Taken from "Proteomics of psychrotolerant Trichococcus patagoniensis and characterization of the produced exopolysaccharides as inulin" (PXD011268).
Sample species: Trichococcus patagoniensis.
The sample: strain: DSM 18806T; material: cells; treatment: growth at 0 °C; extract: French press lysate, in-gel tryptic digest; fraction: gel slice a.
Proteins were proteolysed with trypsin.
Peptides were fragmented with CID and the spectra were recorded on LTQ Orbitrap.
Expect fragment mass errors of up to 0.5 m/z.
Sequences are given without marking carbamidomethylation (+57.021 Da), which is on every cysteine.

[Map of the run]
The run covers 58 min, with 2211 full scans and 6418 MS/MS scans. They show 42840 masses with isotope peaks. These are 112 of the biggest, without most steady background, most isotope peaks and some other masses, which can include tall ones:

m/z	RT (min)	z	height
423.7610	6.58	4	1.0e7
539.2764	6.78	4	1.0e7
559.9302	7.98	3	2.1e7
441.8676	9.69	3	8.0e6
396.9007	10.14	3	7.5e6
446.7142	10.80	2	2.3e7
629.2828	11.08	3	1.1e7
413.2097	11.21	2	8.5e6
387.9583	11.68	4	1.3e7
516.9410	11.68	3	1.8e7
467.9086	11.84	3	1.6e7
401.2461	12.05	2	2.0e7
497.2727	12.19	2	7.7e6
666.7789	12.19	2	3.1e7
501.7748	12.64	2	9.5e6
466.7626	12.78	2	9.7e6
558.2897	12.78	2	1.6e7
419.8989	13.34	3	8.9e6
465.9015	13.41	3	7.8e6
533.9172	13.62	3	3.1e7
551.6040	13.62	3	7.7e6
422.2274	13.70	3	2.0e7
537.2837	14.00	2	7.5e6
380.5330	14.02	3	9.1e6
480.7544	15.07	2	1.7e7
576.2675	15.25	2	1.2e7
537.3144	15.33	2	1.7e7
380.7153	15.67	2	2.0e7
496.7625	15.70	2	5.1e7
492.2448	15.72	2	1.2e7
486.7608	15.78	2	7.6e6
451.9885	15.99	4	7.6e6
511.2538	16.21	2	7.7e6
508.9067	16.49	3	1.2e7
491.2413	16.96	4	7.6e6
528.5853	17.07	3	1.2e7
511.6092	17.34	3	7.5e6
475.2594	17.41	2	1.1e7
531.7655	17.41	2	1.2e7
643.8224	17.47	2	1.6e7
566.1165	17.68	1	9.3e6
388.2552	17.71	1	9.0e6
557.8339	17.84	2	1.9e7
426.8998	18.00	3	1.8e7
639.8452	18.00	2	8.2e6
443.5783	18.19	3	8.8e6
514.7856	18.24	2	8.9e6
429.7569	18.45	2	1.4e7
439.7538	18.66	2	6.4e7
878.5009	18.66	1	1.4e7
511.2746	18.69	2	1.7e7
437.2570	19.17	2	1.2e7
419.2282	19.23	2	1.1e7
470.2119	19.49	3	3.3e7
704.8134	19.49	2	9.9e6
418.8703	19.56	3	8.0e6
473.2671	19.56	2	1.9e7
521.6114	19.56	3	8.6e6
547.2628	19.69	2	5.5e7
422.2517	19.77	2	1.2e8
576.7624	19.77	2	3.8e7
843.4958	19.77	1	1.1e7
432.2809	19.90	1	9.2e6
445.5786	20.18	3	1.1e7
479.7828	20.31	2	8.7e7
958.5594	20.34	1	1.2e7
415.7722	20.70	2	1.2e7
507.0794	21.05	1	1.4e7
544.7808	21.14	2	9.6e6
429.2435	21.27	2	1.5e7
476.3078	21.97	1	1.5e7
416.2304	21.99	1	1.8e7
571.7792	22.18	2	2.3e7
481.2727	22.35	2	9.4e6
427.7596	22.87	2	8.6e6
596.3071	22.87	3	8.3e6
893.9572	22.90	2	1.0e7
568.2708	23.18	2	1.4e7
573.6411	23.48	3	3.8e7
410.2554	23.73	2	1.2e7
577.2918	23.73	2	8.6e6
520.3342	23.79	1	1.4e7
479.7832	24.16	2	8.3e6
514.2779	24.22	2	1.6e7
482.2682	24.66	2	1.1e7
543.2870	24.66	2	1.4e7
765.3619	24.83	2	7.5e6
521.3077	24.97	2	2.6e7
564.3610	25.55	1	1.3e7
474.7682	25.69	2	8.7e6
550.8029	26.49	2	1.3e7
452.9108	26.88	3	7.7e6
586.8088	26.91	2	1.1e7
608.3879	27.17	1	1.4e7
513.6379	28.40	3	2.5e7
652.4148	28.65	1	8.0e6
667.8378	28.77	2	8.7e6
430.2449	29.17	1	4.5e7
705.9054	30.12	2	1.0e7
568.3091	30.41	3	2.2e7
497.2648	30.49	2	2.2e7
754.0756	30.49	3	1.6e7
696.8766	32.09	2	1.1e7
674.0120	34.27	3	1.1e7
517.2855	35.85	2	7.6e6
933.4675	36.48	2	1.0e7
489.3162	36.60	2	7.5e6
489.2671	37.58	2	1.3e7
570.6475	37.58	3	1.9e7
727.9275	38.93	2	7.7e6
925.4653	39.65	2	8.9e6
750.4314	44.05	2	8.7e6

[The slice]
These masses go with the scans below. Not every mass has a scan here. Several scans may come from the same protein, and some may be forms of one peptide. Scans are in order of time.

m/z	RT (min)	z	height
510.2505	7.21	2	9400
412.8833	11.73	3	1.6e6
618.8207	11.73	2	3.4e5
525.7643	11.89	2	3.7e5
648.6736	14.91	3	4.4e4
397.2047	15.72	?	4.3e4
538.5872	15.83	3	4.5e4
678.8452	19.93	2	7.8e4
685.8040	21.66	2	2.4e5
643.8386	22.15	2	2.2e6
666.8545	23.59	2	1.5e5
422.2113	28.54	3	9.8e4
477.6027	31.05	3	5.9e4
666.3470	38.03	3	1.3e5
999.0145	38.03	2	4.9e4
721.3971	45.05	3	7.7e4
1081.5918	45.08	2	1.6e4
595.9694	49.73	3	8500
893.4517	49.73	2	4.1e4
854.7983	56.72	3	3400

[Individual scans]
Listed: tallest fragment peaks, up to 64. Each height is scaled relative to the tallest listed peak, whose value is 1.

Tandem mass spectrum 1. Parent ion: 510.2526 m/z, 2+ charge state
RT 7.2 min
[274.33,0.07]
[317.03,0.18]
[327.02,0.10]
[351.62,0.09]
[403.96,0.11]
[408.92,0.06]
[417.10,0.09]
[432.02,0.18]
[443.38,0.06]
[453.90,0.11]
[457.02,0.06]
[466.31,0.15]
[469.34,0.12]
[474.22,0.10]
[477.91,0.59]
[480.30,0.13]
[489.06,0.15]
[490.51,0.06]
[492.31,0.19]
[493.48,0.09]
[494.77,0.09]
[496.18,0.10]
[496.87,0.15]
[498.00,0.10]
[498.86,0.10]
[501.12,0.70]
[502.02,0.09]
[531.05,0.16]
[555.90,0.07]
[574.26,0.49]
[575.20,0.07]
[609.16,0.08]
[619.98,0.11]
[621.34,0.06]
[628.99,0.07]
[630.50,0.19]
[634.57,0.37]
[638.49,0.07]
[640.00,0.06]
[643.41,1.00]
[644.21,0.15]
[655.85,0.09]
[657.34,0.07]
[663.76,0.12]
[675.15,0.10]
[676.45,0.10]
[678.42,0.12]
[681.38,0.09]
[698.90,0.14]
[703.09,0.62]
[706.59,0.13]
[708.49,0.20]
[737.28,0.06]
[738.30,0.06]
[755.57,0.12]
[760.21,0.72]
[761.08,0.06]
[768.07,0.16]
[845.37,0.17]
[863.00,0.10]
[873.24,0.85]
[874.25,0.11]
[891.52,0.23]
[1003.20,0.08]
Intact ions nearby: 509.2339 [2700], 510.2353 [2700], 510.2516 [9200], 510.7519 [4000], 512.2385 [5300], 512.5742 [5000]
What each peak is: 317.03 = b2 or y3, 417.10 = a3, 432.02 = y7(2+), 501.12 = precursor-18(2+), 574.26 = b4, 703.09 = y6 or b5, 760.21 = b6, 761.08 = b6+i, 873.24 = b7, 874.25 = b7+i
Peptide candidates:
1. RCQEEGIK: secure

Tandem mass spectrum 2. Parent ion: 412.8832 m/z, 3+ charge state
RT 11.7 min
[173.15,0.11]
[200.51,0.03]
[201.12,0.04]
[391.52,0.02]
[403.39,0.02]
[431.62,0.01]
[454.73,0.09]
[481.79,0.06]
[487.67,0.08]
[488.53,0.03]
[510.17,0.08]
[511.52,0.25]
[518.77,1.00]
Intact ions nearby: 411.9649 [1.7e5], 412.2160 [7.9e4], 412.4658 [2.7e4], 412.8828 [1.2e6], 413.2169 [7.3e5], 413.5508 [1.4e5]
What each peak is: 173.15 = a2, 201.12 = b2, 454.73 = y7(2+), 510.17 = y8-18(2+) or y8-17(2+), 518.77 = y8(2+)
Peptide candidates:
1. SIQYVRDNNK: probable

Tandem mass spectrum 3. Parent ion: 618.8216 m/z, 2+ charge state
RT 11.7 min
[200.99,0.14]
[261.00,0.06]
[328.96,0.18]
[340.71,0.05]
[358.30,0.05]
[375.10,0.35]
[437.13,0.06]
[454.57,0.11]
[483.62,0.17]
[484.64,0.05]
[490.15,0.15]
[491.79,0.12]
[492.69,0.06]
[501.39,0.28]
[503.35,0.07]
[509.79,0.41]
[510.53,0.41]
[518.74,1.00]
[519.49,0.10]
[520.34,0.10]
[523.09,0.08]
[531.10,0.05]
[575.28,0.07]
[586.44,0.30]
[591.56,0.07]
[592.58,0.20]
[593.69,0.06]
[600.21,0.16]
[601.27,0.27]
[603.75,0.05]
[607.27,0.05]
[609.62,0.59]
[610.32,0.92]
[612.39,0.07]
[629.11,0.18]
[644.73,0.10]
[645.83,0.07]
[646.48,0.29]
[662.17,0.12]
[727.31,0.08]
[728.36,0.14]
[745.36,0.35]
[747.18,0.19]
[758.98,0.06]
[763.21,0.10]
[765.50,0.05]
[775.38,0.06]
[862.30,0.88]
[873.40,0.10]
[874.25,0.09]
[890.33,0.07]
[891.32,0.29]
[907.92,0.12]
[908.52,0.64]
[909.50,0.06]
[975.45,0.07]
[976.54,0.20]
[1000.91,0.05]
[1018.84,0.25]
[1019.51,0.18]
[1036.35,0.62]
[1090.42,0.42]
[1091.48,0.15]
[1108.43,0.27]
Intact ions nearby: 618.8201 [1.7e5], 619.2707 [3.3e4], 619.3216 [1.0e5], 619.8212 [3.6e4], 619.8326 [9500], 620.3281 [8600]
Same neutral mass as scan 2, at another charge and at about the same time. Shared peaks include scan 2's b2, y7(2+) and y8(2+).
What each peak is: 200.99 = b2, 261.00 = y2, 328.96 = b3, 375.10 = y3, 454.57 = y7(2+), 490.15 = y4, 518.74 = y8(2+), 575.28 = y9(2+), 609.62 = precursor-18(2+), 629.11 = y5-17, 646.48 = y5, 727.31 = y6-18, 728.36 = y6-17, 745.36 = y6, 747.18 = b6, 862.30 = b7, 890.33 = y7-18, 891.32 = y7-17, 908.52 = y7, 909.50 = y7+i, 976.54 = b8, 1036.35 = y8, 1090.42 = b9, 1091.48 = b9+i
Peptide candidates:
1. SIQYVRDNNK: secure

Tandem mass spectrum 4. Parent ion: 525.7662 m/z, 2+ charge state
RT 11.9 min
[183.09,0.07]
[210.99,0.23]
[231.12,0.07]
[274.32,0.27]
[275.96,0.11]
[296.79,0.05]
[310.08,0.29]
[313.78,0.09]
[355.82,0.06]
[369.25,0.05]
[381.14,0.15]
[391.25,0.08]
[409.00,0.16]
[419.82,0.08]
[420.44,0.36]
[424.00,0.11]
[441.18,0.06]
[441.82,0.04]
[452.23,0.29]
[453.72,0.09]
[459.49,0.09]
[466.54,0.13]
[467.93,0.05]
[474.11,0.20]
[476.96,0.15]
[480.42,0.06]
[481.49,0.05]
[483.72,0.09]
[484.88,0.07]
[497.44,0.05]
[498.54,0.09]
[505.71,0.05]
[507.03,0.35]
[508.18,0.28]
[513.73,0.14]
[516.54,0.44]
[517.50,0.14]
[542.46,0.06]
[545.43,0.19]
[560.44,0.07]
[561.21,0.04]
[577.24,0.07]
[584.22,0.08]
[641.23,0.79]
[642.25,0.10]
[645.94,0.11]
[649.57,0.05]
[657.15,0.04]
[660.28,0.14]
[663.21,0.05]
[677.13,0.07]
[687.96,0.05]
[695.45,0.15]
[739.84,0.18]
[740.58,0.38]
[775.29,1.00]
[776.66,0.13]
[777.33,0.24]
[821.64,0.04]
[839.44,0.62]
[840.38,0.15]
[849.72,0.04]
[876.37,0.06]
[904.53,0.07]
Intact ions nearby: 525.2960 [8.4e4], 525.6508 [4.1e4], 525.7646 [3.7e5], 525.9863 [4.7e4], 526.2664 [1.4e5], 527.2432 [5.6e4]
What each peak is: nothing assigned
Peptide candidates: not identified

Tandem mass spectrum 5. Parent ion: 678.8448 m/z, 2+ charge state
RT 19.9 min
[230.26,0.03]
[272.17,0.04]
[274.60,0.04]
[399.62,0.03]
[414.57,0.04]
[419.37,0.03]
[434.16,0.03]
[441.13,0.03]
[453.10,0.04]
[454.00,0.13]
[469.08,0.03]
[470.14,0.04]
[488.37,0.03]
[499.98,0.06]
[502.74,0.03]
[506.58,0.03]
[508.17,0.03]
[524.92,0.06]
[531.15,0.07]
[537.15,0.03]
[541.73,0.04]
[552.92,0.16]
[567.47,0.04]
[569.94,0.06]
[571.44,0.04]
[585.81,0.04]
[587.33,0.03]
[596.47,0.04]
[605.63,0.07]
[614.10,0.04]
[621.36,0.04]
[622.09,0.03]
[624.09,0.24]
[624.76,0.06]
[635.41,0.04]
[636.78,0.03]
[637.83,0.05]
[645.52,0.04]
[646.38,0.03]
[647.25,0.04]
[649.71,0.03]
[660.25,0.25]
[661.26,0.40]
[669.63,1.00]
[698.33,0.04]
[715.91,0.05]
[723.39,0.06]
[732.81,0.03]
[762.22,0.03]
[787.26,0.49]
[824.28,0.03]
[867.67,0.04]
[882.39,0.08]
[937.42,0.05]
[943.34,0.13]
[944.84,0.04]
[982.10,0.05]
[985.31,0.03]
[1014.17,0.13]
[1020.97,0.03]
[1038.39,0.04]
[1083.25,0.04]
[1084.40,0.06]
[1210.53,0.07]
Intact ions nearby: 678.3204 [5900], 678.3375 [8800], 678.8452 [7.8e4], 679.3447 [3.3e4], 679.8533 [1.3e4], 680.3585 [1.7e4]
What each peak is: 453.10 = b5-18, 454.00 = b5-17, 624.09 = y6, 669.63 = precursor-18(2+), 787.26 = y7, 943.34 = y9, 1014.17 = y10, 1038.39 = b10
Peptide candidates:
1. QTIAGVYGTM(ox)TAK: secure

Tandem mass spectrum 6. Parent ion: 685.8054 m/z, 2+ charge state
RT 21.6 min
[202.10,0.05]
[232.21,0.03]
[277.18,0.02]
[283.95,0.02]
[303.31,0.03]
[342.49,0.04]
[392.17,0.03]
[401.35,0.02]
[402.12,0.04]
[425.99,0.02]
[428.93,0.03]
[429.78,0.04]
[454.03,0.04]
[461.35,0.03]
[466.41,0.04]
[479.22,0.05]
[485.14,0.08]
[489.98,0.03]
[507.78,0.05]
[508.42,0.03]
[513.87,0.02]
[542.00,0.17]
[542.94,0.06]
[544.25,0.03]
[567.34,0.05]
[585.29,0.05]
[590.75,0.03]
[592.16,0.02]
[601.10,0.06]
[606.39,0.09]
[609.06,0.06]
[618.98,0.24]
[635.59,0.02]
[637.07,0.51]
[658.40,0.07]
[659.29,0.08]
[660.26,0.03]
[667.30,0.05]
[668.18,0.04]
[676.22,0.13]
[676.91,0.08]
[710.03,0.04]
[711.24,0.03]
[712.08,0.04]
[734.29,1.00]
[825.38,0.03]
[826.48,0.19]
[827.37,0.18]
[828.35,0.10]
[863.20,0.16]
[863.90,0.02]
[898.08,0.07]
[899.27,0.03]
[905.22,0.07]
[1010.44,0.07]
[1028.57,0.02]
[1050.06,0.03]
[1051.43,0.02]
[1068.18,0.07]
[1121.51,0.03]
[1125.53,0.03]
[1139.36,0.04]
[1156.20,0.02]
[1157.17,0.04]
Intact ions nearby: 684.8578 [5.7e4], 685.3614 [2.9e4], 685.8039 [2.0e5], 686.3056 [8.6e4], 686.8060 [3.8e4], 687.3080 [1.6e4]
What each peak is: 489.98 = b5-18, 606.39 = y11(2+), 618.98 = b6-18, 637.07 = y6 or b6, 676.91 = precursor-18(2+), 734.29 = y7, 863.20 = y8, 905.22 = b9, 1010.44 = y9, 1068.18 = b10, 1139.36 = b11
Peptide candidates:
1. SASDFEPGNYAGR: secure

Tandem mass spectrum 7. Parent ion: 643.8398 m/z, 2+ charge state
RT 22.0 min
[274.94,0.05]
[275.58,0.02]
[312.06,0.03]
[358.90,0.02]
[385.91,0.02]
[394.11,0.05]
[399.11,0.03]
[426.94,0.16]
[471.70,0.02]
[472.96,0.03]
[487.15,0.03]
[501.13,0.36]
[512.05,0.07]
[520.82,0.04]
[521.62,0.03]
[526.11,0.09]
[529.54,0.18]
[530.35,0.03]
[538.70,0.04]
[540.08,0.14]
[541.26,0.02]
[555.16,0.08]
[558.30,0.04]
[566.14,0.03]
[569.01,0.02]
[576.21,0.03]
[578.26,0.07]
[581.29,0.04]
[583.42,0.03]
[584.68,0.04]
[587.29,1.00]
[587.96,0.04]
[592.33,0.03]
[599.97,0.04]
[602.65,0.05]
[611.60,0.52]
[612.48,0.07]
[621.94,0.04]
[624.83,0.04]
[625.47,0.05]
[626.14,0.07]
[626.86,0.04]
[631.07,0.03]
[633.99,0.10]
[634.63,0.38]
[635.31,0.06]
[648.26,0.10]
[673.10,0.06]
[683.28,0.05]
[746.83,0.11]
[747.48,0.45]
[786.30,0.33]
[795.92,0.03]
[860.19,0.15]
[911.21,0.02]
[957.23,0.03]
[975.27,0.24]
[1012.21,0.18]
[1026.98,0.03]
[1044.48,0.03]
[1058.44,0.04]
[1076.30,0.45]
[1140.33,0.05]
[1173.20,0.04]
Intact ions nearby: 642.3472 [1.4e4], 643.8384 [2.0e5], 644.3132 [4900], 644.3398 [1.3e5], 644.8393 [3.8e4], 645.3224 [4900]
What each peak is: 274.94 = y2, 312.06 = b3, 385.91 = y3-18, 399.11 = a4, 426.94 = b4, 501.13 = y4, 529.54 = y9-18(2+), 540.08 = b5, 541.26 = b5+i, 587.29 = y10(2+), 631.07 = y5-17, 634.63 = precursor-18(2+), 648.26 = y5, 747.48 = y6, 786.30 = b7, 860.19 = y7, 957.23 = y8-18, 975.27 = y8, 1012.21 = b9, 1058.44 = y9-18, 1076.30 = y9, 1140.33 = b10
Peptide candidates:
1. IPTDIVM(ox)PEQK: secure

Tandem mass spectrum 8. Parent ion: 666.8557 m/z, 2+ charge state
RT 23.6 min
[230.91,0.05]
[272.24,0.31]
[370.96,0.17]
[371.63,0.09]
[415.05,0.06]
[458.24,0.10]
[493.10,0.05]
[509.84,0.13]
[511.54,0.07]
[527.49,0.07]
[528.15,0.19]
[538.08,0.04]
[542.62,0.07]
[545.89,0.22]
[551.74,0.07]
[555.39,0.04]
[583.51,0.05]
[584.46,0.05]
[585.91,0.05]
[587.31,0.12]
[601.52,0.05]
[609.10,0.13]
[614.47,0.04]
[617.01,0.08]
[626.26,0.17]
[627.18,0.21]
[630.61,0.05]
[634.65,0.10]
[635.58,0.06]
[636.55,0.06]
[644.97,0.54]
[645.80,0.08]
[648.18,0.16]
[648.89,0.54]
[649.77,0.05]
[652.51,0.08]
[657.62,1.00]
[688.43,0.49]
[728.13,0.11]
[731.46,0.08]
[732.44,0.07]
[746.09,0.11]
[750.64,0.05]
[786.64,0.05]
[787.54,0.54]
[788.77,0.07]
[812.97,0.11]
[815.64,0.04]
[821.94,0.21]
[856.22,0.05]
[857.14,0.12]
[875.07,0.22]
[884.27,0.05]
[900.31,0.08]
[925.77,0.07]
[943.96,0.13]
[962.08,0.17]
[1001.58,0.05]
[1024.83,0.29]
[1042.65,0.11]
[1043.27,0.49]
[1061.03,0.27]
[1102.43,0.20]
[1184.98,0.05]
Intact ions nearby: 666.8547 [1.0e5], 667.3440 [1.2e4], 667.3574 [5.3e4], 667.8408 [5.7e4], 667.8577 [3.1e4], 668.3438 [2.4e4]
What each peak is: 230.91 = b2, 272.24 = y2, 370.96 = y3, 415.05 = b4-18, 458.24 = y4, 528.15 = b5-18, 545.89 = b5, 551.74 = y10(2+), 587.31 = y5, 627.18 = b6-18, 644.97 = b6, 645.80 = b6+i, 657.62 = precursor-18(2+), 688.43 = y6, 728.13 = b7-18, 746.09 = b7, 787.54 = y7, 857.14 = b8-18, 875.07 = b8, 900.31 = y8, 962.08 = b9, 1043.27 = b10-18, 1102.43 = y10
Peptide candidates:
1. TETTLVTESVPR: secure

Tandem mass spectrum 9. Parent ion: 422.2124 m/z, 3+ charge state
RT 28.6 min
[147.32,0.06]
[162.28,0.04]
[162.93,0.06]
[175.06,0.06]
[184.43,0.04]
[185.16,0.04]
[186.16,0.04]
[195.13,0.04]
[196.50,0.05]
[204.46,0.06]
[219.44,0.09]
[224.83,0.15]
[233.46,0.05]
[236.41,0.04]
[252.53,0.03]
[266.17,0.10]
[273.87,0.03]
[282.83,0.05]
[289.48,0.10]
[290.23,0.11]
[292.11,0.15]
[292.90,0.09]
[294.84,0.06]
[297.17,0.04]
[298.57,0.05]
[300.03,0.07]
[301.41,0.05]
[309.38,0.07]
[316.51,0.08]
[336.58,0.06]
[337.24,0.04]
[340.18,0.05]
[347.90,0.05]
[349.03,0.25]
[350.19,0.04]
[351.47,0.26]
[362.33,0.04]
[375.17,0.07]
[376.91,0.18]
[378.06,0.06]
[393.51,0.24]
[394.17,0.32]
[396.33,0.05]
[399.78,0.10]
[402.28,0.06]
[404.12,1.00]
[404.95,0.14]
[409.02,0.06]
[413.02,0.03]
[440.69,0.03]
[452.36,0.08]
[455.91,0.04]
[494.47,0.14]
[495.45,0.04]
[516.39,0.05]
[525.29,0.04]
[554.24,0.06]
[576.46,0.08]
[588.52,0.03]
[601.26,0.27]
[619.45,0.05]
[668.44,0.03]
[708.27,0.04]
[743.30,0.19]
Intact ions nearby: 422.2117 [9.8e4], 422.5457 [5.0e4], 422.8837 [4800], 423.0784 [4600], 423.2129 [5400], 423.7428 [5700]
What each peak is: nothing assigned
Peptide candidates: no reliable match

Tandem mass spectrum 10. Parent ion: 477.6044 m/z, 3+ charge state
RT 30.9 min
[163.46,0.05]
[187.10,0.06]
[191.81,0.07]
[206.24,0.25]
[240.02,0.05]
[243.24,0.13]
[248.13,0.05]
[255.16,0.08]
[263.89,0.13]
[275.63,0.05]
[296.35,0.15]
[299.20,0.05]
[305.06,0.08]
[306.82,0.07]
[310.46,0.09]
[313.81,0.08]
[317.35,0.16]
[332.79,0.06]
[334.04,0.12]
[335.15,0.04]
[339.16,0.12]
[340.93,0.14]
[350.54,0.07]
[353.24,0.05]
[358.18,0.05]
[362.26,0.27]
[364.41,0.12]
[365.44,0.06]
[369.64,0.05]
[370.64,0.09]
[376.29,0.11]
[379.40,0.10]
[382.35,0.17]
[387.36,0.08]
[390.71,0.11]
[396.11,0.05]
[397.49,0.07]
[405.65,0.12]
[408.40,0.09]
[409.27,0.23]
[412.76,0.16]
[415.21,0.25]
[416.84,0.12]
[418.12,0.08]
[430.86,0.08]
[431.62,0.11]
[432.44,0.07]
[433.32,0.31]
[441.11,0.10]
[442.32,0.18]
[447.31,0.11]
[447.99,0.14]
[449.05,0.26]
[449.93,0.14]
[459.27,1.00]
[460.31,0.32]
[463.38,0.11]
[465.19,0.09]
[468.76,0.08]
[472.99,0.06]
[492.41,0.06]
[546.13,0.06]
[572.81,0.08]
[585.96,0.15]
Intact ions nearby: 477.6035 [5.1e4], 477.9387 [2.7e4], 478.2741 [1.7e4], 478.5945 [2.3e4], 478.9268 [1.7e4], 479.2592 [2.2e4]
What each peak is: nothing assigned
Peptide candidates: no peptide assigned

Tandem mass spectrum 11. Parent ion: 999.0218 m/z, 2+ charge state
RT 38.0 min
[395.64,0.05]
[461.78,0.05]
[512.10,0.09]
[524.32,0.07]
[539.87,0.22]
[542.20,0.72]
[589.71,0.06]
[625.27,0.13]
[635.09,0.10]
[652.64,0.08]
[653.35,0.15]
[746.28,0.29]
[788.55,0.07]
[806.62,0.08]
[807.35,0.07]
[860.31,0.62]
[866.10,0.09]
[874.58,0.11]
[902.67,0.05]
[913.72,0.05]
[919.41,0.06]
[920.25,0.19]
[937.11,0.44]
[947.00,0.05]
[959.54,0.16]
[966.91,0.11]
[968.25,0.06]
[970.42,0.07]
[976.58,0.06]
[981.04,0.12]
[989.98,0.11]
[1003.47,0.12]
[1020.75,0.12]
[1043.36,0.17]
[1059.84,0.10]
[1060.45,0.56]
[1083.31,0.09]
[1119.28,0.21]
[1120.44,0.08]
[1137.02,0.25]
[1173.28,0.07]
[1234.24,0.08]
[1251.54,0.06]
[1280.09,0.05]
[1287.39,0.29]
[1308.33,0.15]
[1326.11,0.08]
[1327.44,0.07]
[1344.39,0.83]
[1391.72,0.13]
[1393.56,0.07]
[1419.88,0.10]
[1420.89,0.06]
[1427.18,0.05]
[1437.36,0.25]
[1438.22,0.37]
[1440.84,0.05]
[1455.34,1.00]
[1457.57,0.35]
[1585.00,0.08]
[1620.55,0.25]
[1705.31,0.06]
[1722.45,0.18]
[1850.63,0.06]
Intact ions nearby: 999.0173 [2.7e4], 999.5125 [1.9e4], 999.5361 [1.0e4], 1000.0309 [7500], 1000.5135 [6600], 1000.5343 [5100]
What each peak is: 512.10 = a4, 539.87 = b4, 542.20 = y5, 635.09 = b5-18, 746.28 = y7, 860.31 = y8, 874.58 = y16(2+), 920.25 = b8-17, 937.11 = b8, 959.54 = y9, 989.98 = precursor-18(2+), 1043.36 = y10-17, 1060.45 = y10, 1119.28 = b10-18, 1120.44 = b10-18+i, 1173.28 = y11, 1234.24 = b11-17, 1251.54 = b11, 1287.39 = y12, 1308.33 = b12, 1327.44 = y13-17, 1344.39 = y13, 1437.36 = b13-18, 1455.34 = b13, 1457.57 = y14, 1620.55 = y15, 1722.45 = b16, 1850.63 = b17
Peptide candidates:
1. TM(ox)QYIGNITVNGFPGIQK: secure

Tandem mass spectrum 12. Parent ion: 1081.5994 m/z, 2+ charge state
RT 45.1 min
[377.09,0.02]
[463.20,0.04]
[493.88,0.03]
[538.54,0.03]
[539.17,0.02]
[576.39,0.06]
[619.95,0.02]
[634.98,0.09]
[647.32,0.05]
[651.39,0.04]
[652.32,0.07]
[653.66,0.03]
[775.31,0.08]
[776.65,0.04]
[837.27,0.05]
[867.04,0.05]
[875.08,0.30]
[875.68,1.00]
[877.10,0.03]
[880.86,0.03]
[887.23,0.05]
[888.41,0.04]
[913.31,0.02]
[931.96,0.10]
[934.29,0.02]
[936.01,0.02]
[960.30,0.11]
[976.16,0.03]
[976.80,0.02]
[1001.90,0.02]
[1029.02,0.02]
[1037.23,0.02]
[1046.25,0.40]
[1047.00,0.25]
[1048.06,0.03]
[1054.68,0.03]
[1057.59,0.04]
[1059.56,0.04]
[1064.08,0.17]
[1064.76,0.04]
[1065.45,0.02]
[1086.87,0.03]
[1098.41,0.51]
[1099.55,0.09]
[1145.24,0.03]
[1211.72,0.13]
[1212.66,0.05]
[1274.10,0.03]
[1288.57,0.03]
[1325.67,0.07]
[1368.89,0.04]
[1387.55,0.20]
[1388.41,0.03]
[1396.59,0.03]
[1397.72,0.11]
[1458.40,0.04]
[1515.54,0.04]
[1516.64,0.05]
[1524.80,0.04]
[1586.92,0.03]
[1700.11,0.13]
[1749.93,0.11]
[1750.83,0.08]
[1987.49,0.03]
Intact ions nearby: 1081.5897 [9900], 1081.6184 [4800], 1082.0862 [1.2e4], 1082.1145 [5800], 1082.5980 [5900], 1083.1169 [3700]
What each peak is: 463.20 = y3, 576.39 = y4, 647.32 = y5, 775.31 = y7, 837.27 = b8, 875.68 = y16(2+), 931.96 = y17(2+), 934.29 = b9-17, 960.30 = y18(2+), 1046.25 = b10-18, 1098.41 = y10, 1099.55 = y10+i, 1211.72 = y11, 1212.66 = y11+i, 1325.67 = y12, 1387.55 = b13, 1388.41 = b13+i, 1396.59 = y13, 1524.80 = y14, 1586.92 = b16, 1700.11 = b17, 1749.93 = y16, 1750.83 = y16+i
Peptide candidates:
1. EIGIPQQANIPLIGAAIQCR: secure

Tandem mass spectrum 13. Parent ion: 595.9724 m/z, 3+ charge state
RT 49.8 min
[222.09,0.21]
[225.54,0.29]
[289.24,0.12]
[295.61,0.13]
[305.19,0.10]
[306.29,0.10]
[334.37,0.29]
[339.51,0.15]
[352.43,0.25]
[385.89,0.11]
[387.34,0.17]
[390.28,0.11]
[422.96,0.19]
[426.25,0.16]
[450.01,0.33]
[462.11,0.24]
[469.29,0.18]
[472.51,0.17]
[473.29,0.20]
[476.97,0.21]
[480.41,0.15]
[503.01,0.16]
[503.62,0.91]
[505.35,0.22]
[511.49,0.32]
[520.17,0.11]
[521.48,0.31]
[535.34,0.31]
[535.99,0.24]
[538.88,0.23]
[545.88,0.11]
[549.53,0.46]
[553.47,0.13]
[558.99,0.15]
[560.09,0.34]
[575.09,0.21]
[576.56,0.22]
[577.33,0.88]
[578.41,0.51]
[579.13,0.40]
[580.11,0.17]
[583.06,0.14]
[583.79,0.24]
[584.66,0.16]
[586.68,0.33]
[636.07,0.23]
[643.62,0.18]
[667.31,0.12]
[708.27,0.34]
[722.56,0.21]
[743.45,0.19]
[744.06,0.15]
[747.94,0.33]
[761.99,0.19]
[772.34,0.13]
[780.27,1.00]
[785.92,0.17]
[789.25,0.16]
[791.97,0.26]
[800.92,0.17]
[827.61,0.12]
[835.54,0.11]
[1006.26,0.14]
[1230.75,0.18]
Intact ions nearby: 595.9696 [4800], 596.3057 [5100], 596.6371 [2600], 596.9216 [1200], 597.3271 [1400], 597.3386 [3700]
What each peak is: 334.37 = y5(2+), 503.62 = b9(2+) or y8(2+), 520.17 = y4, 560.09 = b10(2+) or b5-18, 667.31 = y5, 780.27 = y6 or b7, 1006.26 = b9 or y8
Peptide candidates:
1. TTFIDTTPELFEFPK: probable

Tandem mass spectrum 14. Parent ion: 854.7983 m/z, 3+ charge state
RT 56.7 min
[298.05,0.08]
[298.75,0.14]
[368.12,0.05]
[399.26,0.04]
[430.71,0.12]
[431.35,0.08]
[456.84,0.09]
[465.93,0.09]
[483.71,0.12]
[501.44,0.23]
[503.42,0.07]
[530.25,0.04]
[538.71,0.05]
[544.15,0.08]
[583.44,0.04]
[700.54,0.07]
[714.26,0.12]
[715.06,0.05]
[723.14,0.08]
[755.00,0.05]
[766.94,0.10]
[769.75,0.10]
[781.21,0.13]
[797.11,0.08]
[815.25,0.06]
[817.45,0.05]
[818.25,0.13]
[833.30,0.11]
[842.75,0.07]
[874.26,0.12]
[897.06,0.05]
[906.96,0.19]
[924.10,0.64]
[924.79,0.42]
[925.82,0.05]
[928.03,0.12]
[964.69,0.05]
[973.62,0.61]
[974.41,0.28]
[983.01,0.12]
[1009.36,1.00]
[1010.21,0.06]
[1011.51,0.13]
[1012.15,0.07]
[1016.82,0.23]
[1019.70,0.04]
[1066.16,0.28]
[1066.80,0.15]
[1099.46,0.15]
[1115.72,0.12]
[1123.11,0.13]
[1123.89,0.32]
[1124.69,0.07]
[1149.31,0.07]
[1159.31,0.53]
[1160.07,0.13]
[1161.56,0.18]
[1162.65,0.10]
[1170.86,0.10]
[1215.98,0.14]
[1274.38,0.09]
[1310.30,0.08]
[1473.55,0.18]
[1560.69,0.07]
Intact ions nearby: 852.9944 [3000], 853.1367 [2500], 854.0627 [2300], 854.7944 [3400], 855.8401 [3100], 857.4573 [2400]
What each peak is: 298.05 = b3-18, 431.35 = b4, 544.15 = b5, 583.44 = y6-18, 714.26 = b7, 715.06 = b7+i, 723.14 = b15-18(2+), 781.21 = y16(2+) or b16(2+), 815.25 = b8, 874.26 = y18(2+), 924.10 = y19(2+), 973.62 = y20(2+) or a10, 1009.36 = y21(2+), 1066.16 = y22(2+), 1099.46 = y11, 1123.89 = y23(2+), 1159.31 = y24(2+), 1170.86 = y12, 1215.98 = y25(2+), 1560.69 = y16
Peptide candidates:
1. MLADLAVTDAAAFTAVAEQAKAALAK selected as M+1: probable

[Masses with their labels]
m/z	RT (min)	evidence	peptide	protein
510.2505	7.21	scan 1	RCQEEGIK	Pyruvate carboxylase (A0A2T5IMW3)
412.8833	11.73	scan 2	SIQYVRDNNK	Pyruvate carboxylase (A0A2T5IMW3)
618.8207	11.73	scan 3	SIQYVRDNNK	Pyruvate carboxylase (A0A2T5IMW3)
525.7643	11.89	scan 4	unassigned	-
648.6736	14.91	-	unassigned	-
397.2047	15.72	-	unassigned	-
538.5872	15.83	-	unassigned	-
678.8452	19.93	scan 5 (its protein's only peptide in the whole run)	QTIAGVYGTM(ox)TAK	mutL (rests on one peptide)
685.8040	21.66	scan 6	SASDFEPGNYAGR	Transketolase (A0A2T5ID67)
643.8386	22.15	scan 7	IPTDIVM(ox)PEQK	Pyruvate carboxylase (A0A2T5IMW3)
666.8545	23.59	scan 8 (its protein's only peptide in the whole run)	TETTLVTESVPR	Cell elongation-specific peptidoglycan D,D-transpeptidase (A0A2T5ILE0) (rests on one peptide)
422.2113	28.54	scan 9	unassigned	-
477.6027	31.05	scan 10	unassigned	-
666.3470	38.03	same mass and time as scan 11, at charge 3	TM(ox)QYIGNITVNGFPGIQK	Pyruvate carboxylase (A0A2T5IMW3)
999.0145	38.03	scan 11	TM(ox)QYIGNITVNGFPGIQK	Pyruvate carboxylase (A0A2T5IMW3)
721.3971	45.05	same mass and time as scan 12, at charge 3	EIGIPQQANIPLIGAAIQCR	Pyruvate carboxylase (A0A2T5IMW3)
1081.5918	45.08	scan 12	EIGIPQQANIPLIGAAIQCR	Pyruvate carboxylase (A0A2T5IMW3)
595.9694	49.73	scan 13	TTFIDTTPELFEFPK	Pyruvate carboxylase (A0A2T5IMW3)
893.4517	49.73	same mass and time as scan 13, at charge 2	TTFIDTTPELFEFPK	Pyruvate carboxylase (A0A2T5IMW3)
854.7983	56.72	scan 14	MLADLAVTDAAAFTAVAEQAKAALAK selected as M+1	rplT

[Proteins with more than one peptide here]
- Scans 1, 2, 3, 7, 11, 12 and 13: 6 peptides of Pyruvate carboxylase (C8U37_10548, A0A2T5IMW3). These scans cover residues 94-101, 323-342, 443-457, 465-482, 493-503 and 655-664 of its 1143 residues.